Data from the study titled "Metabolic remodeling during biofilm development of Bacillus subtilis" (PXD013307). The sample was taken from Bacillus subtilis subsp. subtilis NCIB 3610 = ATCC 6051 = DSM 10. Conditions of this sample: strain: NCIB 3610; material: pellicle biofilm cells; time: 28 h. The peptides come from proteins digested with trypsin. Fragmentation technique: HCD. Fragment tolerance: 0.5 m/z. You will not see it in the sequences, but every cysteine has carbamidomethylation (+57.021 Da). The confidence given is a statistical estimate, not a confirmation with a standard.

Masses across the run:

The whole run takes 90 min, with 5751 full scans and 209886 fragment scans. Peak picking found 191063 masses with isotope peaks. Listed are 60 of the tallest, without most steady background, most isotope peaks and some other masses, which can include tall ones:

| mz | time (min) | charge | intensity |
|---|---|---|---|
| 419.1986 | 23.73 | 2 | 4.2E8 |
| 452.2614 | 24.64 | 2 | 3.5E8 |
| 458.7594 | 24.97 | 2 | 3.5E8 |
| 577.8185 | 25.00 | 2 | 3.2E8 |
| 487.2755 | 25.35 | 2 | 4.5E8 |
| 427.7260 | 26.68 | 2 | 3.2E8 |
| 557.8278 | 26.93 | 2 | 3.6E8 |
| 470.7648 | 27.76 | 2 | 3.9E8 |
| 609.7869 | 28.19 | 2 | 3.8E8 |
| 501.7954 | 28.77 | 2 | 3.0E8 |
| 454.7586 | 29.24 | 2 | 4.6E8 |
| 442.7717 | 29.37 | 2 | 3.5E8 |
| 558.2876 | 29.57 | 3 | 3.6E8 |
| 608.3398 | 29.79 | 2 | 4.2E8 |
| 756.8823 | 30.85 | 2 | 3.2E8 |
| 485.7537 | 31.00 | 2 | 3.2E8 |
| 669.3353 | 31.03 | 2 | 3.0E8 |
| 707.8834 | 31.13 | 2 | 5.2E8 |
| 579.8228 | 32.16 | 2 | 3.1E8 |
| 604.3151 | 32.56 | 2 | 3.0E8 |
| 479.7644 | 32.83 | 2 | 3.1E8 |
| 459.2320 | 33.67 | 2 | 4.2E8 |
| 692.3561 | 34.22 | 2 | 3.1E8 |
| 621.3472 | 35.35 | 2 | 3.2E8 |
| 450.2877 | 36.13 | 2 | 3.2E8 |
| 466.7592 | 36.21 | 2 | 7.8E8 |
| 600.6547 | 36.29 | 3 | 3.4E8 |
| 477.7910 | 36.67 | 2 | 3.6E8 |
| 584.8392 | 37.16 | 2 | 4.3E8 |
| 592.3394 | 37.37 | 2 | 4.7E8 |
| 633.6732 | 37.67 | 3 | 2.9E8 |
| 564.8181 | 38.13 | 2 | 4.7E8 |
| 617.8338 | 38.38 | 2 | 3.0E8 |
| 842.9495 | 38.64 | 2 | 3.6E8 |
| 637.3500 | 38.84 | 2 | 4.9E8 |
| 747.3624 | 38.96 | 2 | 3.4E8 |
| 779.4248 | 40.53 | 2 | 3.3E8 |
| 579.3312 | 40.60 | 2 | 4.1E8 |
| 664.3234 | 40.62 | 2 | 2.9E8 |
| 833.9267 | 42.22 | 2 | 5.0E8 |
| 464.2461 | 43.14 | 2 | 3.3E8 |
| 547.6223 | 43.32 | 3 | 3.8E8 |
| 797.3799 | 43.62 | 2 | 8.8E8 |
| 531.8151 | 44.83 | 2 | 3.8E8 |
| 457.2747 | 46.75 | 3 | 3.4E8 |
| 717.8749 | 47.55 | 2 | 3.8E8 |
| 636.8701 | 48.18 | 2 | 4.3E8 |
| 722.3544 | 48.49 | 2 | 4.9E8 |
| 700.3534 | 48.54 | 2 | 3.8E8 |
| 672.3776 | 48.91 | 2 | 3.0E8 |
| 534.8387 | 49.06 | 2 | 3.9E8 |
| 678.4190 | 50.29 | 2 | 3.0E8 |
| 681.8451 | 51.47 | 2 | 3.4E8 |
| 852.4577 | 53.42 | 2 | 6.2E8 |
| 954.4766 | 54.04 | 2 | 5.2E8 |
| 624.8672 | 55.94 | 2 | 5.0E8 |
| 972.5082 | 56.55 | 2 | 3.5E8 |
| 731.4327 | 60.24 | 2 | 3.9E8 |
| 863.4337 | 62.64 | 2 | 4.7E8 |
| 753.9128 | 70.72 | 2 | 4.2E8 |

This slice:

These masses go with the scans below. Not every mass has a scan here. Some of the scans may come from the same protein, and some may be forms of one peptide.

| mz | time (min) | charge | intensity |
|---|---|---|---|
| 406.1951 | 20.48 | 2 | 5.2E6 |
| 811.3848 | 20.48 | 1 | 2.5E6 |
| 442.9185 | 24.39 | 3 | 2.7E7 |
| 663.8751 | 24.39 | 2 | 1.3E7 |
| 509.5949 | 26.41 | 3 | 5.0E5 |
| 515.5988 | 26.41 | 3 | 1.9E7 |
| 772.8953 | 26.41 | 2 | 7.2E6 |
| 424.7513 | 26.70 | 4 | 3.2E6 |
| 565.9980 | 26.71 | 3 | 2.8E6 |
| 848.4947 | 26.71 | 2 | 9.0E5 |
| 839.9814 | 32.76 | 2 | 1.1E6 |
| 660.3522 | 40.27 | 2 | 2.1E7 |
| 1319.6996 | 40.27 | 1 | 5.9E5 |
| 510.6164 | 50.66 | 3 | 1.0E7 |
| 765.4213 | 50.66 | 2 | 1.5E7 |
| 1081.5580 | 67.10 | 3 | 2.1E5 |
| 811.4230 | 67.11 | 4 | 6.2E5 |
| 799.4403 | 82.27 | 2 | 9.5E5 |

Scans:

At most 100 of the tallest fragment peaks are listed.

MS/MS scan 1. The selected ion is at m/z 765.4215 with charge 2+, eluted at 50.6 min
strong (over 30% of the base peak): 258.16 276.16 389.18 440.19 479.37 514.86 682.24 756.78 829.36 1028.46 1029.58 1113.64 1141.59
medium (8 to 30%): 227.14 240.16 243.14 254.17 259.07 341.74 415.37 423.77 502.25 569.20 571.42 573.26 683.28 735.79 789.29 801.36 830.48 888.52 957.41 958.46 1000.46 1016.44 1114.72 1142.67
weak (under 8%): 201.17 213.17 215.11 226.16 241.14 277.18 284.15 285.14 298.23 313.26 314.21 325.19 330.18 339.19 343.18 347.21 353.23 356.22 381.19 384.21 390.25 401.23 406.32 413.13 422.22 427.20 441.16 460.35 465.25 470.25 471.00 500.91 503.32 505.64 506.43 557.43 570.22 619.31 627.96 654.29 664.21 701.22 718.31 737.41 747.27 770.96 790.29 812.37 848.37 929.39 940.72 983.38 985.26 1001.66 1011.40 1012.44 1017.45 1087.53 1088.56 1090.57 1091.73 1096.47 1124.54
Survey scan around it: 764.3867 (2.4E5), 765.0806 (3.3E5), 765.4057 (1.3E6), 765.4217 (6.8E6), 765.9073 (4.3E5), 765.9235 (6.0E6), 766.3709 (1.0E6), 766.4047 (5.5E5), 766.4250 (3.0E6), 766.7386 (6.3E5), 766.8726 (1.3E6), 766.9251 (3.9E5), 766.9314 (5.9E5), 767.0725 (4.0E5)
Candidate: RPADELFQALLEK
Assignment confidence: very strong, 99%
Protein: Histidinol-phosphate aminotransferase (hisC, P17731)
Annotation:
226.16	a2
254.17	b2
276.16	y2
325.19	b3
341.74	b6^2
389.18	y3
390.25	y3 13C
415.37	b7^2
422.22	b4-H2O
440.19	b4
441.16	b4 13C
479.37	b8^2
502.25	y4
503.32	y4 13C
514.86	b9^2
569.20	b5
570.22	b5 13C
571.42	b10^2
573.26	y5
654.29	a6
664.21	b6-H2O
682.24	b6
683.28	b6 13C
756.78	precursor-H2O^2
801.36	a7
812.37	b7-NH3
829.36	b7
830.48	b7 13C
848.37	y7
929.39	a8
957.41	b8
958.46	b8 13C
1000.46	a9
1011.40	b9-NH3
1012.44	b9-NH3 13C
1028.46	b9
1029.58	b9 13C
1090.57	y9
1091.73	y9 13C
1124.54	b10-NH3
1141.59	b10
1142.67	b10 13C

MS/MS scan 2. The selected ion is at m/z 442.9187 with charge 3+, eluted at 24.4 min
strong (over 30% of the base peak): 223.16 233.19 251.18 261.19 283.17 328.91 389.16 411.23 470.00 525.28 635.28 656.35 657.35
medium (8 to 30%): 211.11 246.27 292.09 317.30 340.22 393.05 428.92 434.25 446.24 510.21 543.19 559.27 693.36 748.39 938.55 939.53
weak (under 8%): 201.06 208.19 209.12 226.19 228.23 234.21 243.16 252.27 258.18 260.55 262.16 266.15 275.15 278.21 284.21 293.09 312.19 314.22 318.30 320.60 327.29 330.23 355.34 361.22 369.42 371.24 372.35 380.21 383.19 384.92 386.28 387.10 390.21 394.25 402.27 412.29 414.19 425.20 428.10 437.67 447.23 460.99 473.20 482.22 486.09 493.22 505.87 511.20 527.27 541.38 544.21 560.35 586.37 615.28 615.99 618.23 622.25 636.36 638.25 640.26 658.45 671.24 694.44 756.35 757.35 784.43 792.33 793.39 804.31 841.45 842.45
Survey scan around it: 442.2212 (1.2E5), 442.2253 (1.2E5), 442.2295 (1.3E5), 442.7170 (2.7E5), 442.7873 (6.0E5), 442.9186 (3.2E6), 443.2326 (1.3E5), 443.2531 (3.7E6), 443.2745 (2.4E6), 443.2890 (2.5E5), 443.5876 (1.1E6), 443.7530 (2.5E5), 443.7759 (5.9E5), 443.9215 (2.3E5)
Candidate: PYQPGKPIEAVK
Assignment confidence: very strong, 99%
Protein: Histidinol-phosphate aminotransferase (hisC, P17731)
Annotation:
233.19	a2
246.27	y2
261.19	b2
317.30	y3
328.91	y6^2
389.16	b3
390.21	b3 13C
393.05	y7^2
446.24	y4
447.23	y4 13C
470.00	y9^2
543.19	b5
544.21	b5 13C
559.27	y5
560.35	y5 13C
656.35	y6
657.35	y6 13C
671.24	b6
784.43	y7
841.45	y8
842.45	y8 13C
938.55	y9
939.53	y9 13C

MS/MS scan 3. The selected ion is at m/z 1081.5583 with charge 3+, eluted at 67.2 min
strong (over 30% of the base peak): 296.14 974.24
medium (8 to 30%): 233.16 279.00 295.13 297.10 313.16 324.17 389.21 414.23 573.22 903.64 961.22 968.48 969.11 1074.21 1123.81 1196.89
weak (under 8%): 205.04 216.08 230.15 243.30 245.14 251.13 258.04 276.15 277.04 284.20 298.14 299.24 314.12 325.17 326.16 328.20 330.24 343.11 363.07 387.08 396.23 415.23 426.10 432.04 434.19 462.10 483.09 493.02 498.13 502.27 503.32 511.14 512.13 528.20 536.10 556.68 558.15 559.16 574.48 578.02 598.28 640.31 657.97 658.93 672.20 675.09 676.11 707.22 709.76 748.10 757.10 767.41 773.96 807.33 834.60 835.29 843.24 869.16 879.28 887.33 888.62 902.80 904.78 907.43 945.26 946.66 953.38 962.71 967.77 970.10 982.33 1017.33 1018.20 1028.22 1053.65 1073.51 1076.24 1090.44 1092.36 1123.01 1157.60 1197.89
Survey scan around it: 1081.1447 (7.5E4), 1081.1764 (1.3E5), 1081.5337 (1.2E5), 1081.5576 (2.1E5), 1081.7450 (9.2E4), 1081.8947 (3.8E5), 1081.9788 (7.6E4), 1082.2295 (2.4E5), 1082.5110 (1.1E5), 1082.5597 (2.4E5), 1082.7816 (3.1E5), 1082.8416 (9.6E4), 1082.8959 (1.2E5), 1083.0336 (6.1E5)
Compared with scan 1, this peptide measures about 1712.82 Da heavier. Shared peaks include that scan's y2, y3, y4 and y5.
Candidate: CYPSQTNFVLIDFKRPADELFQALLEK
Assignment confidence: very strong, 99%
Protein: Histidinol-phosphate aminotransferase (hisC, P17731)
Annotation:
276.15	y2
296.14	a2
324.17	b2
389.21	y3
502.27	y4
573.22	y5
974.24	y25^3
1196.89	y20^2

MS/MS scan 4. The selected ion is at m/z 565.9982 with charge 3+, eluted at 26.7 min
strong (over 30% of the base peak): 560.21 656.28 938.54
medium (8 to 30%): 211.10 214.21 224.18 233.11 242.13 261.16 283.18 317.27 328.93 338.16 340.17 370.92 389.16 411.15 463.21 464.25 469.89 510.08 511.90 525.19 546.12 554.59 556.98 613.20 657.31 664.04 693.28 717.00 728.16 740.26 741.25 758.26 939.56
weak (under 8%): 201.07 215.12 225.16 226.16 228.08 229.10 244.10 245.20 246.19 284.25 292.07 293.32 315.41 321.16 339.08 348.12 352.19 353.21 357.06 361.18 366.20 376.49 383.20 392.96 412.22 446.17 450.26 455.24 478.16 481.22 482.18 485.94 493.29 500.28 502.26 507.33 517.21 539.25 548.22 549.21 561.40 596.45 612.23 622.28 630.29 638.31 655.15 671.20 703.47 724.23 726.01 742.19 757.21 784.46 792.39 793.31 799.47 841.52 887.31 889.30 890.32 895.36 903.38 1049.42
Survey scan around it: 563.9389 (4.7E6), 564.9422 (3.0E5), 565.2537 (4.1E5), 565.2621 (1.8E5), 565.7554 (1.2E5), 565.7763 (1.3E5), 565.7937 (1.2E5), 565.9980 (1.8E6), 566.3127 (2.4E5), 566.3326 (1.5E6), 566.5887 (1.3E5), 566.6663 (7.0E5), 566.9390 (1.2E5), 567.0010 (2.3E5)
Against scan 2, this peptide measures about 369.24 Da heavier. Shared peaks include scan 2's y2, y3, y4, y6, y6^2, y8, y9 and y9^2. Shifted by that mass: scan 2's b2 to 630.29 (b5 here), b3 to 758.26 (b6 here).
Candidate: QLKPYQPGKPIEAVK
Assignment confidence: very strong, 99%
Protein: Histidinol-phosphate aminotransferase (hisC, P17731)
Annotation:
214.21	a2
242.13	b2
246.19	y2
317.27	y3
328.93	y6^2
446.17	y4
469.89	y9^2
560.21	precursor-H2O^3
630.29	b5
656.28	y6
657.31	y6 13C
664.04	y12^2
717.00	b13-H2O^2
728.16	y13^2
758.26	b6
841.52	y8
938.54	y9
939.56	y9 13C

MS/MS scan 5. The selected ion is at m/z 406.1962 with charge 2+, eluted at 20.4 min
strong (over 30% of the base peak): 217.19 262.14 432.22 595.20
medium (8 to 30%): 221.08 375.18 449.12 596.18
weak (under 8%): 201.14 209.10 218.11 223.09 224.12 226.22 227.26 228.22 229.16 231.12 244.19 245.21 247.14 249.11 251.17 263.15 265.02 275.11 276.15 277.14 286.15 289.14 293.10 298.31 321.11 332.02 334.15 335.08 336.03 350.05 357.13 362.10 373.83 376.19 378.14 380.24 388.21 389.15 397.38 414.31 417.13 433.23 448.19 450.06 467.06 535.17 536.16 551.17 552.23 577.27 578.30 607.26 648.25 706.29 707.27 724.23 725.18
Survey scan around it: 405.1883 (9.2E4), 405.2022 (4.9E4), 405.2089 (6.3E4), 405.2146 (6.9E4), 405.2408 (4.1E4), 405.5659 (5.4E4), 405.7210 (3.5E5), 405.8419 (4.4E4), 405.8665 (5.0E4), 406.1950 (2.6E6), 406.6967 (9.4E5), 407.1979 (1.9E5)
Candidate: SEYGLDK
Assignment confidence: very strong, 99%
Protein: Histidinol-phosphate aminotransferase (hisC, P17731)
Annotation:
217.19	b2
244.19	y2-H2O
262.14	y2
362.10	b3-H2O
375.18	y3
376.19	y3 13C
432.22	y4
433.23	y4 13C
577.27	y5-H2O
578.30	y5-H2O 13C
595.20	y5
596.18	y5 13C
706.29	y6-H2O
724.23	y6
725.18	y6 13C

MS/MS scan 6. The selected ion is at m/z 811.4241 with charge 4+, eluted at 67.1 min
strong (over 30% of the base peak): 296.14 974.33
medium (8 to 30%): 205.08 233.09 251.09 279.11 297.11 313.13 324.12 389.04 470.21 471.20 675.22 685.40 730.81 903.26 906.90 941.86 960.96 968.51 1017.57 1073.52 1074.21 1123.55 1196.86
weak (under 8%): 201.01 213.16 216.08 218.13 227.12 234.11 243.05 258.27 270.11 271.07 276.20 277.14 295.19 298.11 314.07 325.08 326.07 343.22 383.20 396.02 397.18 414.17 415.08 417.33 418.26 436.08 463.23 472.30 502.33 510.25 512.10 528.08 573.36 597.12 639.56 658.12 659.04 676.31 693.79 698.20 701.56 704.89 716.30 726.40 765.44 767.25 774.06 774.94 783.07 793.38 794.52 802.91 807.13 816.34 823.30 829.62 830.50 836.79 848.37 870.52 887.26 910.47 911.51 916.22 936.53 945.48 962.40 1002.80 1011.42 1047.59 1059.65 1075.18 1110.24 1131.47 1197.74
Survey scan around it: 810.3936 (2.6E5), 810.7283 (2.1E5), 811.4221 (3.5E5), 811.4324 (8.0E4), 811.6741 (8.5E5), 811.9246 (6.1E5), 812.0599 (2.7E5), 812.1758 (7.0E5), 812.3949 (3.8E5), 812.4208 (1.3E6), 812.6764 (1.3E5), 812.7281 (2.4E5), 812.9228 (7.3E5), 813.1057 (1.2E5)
Same neutral mass as scan 3, in a different charge state and at about the same time. The peaks in common include scan 3's b2, y2, y3, y4, y5, y20^2 and y25^3.
Candidate: CYPSQTNFVLIDFKRPADELFQALLEK
Assignment confidence: very strong, 99%
Protein: Histidinol-phosphate aminotransferase (hisC, P17731)
Annotation:
276.20	y2
296.14	a2
324.12	b2
389.04	y3
502.33	y4
573.36	y5
701.56	y6
903.26	y15^2
941.86	y24^3
960.96	y16^2
974.33	y25^3
1073.52	y18^2 or y9-NH3
1123.55	y19^2
1196.86	y20^2

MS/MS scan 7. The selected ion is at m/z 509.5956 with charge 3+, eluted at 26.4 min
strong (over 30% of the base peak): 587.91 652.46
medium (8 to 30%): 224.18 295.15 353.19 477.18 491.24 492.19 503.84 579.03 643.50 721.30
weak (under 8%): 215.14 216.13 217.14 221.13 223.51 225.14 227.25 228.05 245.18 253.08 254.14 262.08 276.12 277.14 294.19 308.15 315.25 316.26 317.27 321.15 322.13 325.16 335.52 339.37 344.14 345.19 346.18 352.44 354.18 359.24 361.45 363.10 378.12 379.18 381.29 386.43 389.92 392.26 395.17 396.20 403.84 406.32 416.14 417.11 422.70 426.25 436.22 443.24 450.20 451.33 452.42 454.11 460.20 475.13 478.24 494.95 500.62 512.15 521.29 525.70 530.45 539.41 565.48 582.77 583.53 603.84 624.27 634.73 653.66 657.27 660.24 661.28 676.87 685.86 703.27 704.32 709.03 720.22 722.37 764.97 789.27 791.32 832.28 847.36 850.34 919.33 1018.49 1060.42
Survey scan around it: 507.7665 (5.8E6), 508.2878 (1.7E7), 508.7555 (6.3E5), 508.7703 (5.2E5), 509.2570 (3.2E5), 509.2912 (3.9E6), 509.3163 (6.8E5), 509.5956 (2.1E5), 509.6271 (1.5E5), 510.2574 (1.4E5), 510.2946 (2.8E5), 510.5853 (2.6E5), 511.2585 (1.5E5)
Candidate: not identified

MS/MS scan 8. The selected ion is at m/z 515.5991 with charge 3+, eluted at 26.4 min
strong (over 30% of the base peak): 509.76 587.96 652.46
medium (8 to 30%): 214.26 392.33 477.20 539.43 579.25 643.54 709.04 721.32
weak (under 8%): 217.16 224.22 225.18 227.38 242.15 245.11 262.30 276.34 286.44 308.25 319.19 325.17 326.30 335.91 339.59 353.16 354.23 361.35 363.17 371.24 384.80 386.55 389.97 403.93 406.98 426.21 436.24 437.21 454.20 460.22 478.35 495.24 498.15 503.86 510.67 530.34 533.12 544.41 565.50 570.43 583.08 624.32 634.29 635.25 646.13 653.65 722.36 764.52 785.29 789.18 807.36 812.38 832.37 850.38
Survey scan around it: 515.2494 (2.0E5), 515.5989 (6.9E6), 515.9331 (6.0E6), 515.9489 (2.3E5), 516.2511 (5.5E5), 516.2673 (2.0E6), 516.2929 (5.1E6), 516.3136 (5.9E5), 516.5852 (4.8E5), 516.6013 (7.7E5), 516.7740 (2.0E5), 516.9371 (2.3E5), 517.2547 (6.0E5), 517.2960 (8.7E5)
Candidate: QIEPAREPFNTSR
Assignment confidence: very strong, 99%
Protein: Histidinol-phosphate aminotransferase (hisC, P17731)
Annotation:
214.26	a2
242.15	b2
353.16	b3-H2O
361.35	y6^2
363.17	y3
392.33	y10^3
460.22	y4-NH3
477.20	y4
478.35	y4 13C
503.86	y8^2
509.76	precursor-H2O^3
539.43	y9^2
579.25	y10-NH3^2 or y10-H2O^2
587.96	y10^2
624.32	y5
643.54	y11-H2O^2
652.46	y11^2
709.04	y12^2
721.32	y6
722.36	y6 13C
807.36	b7-NH3
850.38	y7

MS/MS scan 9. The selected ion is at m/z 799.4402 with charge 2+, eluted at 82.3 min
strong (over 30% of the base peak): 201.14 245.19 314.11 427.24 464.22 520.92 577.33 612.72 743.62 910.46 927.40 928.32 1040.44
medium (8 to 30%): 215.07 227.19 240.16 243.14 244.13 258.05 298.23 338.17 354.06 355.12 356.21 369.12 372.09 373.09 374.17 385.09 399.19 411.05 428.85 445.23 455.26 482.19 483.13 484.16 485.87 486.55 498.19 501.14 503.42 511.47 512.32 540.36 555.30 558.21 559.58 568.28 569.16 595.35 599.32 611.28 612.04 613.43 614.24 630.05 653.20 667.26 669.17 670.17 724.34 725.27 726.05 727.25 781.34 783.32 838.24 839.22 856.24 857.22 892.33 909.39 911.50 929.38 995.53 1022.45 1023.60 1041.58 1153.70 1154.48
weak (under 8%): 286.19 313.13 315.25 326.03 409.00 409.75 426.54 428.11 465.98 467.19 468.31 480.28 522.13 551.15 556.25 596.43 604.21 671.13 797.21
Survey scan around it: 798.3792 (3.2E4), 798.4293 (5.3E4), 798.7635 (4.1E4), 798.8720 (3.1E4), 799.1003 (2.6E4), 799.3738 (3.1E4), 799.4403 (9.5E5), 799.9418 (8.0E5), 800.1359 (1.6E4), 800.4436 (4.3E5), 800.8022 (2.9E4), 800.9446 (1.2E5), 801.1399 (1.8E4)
Candidate: EQNEEILAILAEIL
Assignment confidence: very strong, 99%
Protein: Histidinol-phosphate aminotransferase (hisC, P17731)
Annotation:
227.19	y2-H2O
240.16	b2-H2O
245.19	y2
258.05	b2
354.06	b3-H2O
356.21	y3-H2O
372.09	b3
445.23	y4
483.13	b4-H2O
501.14	b4
558.21	y5
630.05	b5
725.27	b6-H2O
856.24	b7
857.22	b7 13C
909.39	b8-H2O
927.40	b8
928.32	b8 13C
1022.45	b9-H2O
1040.44	b9
1041.58	b9 13C
1153.70	b10

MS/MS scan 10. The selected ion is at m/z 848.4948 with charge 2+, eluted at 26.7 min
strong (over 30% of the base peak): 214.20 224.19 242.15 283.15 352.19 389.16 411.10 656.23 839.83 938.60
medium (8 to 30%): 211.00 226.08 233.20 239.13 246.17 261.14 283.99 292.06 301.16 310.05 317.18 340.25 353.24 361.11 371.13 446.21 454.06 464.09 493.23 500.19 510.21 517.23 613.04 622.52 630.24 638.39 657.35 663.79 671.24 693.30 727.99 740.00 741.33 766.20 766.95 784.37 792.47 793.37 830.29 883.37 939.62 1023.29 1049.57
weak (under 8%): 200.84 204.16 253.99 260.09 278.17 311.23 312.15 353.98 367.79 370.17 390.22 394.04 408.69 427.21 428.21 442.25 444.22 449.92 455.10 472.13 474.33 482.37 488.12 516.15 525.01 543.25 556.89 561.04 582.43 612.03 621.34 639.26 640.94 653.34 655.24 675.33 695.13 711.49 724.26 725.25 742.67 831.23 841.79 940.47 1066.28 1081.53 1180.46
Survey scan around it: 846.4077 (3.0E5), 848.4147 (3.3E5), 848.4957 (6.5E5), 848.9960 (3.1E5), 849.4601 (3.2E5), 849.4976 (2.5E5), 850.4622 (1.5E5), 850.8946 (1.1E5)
The same neutral mass as scan 4, at another charge and at about the same time. The peaks in common include that scan's b5, y2, y3, y4, y6, y9, y12^2 and y13^2.
Candidate: QLKPYQPGKPIEAVK
Assignment confidence: very strong, 99%
Protein: Histidinol-phosphate aminotransferase (hisC, P17731)
Annotation:
214.20	a2
224.19	b2-H2O
242.15	b2
246.17	y2
317.18	y3
352.19	b3-H2O
370.17	b3
446.21	y4
630.24	b5
638.39	y6-H2O
656.23	y6
657.35	y6 13C
663.79	y12^2
727.99	y13^2
741.33	b6-NH3
784.37	y7
839.83	precursor-H2O^2
938.60	y9
939.62	y9 13C
1049.57	y10-NH3

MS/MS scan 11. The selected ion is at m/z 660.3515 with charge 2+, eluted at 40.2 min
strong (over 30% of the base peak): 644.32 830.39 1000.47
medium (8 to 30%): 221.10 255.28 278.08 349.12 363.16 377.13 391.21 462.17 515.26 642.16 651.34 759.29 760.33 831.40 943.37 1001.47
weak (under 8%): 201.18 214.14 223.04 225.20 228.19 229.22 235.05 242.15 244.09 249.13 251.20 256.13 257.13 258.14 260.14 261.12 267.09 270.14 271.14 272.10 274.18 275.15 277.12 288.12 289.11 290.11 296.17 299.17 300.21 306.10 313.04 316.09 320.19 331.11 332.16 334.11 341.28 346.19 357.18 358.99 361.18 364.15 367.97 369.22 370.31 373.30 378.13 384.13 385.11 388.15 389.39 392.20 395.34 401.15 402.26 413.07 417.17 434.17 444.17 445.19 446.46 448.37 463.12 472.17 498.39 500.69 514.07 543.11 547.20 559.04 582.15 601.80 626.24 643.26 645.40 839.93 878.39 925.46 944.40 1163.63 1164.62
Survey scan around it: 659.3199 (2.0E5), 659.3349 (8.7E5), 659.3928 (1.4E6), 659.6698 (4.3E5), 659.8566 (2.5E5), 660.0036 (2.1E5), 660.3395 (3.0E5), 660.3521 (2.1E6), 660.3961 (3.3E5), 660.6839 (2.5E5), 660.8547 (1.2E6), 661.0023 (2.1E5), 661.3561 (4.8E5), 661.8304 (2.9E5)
Candidate: VGYGIADENLIR
Assignment confidence: very strong, 99%
Protein: Histidinol-phosphate aminotransferase (hisC, P17731)
Annotation:
270.14	y2-H2O
288.12	y2
320.19	b3
349.12	a4
377.13	b4
378.13	b4 13C
401.15	y3
462.17	a5
515.26	y4
644.32	y5
645.40	y5 13C
651.34	precursor-H2O^2
759.29	y6
760.33	y6 13C
830.39	y7
831.40	y7 13C
925.46	y8-H2O
943.37	y8
944.40	y8 13C
1000.47	y9
1001.47	y9 13C
1163.63	y10
1164.62	y10 13C

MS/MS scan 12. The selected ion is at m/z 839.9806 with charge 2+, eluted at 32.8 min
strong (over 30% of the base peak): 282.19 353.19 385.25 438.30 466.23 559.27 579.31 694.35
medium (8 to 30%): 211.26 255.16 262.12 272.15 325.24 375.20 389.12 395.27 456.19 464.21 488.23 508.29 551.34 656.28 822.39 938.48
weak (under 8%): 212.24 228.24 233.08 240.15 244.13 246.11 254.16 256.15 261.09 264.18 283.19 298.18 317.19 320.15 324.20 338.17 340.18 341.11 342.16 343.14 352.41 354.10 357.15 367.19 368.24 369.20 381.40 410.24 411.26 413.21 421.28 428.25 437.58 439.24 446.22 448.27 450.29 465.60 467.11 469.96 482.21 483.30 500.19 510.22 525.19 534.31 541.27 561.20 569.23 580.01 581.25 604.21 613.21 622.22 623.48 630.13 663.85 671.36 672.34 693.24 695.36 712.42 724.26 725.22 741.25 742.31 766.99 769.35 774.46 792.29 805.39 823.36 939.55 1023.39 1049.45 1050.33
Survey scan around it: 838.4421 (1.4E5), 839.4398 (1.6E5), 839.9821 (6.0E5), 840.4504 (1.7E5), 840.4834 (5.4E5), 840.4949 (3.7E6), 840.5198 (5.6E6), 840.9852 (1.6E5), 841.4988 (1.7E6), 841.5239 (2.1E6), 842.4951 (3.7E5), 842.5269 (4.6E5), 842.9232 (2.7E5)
Against scan 4, the neutral mass is about 17.03 Da lighter. Shared peaks include that scan's y2, y3, y4, y6 and y9. Shifted by that mass: scan 4's b5 to 613.21, b6 to 741.25.
Candidate: (-17.03)-QLKPYQPGKPIEAVK
Assignment confidence: very strong, 99%
Protein: Histidinol-phosphate aminotransferase (hisC, P17731)
Annotation:
246.11	y2
317.19	y3
325.24	a3
353.19	b3
354.10	b3 13C
446.22	y4
450.29	b4
541.27	y5-H2O
559.27	y5
613.21	b5
656.28	y6
724.26	b6-NH3
725.22	b6-NH3 13C
741.25	b6
742.31	b6 13C
938.48	y9
939.55	y9 13C
1023.39	b9

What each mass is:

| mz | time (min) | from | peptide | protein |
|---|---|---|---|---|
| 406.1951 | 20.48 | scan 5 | SEYGLDK | hisC |
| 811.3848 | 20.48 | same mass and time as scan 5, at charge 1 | SEYGLDK | hisC |
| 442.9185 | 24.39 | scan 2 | PYQPGKPIEAVK | hisC |
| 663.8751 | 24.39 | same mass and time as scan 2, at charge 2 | PYQPGKPIEAVK | hisC |
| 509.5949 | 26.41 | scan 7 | not assigned | - |
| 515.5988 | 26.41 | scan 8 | QIEPAREPFNTSR | hisC |
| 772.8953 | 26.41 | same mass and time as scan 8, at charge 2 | QIEPAREPFNTSR | hisC |
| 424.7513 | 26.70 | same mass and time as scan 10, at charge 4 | QLKPYQPGKPIEAVK | hisC |
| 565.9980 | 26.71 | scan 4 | QLKPYQPGKPIEAVK | hisC |
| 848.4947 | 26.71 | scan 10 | QLKPYQPGKPIEAVK | hisC |
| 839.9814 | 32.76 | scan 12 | (-17.03)-QLKPYQPGKPIEAVK | hisC |
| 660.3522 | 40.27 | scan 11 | VGYGIADENLIR | hisC |
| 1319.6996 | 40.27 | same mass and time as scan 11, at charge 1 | VGYGIADENLIR | hisC |
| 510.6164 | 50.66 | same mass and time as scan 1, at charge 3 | RPADELFQALLEK | hisC |
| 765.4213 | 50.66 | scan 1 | RPADELFQALLEK | hisC |
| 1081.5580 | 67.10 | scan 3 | CYPSQTNFVLIDFKRPADELFQALLEK | hisC |
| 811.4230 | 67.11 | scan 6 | CYPSQTNFVLIDFKRPADELFQALLEK | hisC |
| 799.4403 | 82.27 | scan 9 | EQNEEILAILAEIL | hisC |

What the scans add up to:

- Scans 1, 2, 3, 4, 5, 6, 8, 9, 10, 11 and 12: 8 peptides of Histidinol-phosphate aminotransferase (hisC, P17731). These scans cover residues 9-30, 232-256, 297-323 and 347-360 of its 360 residues.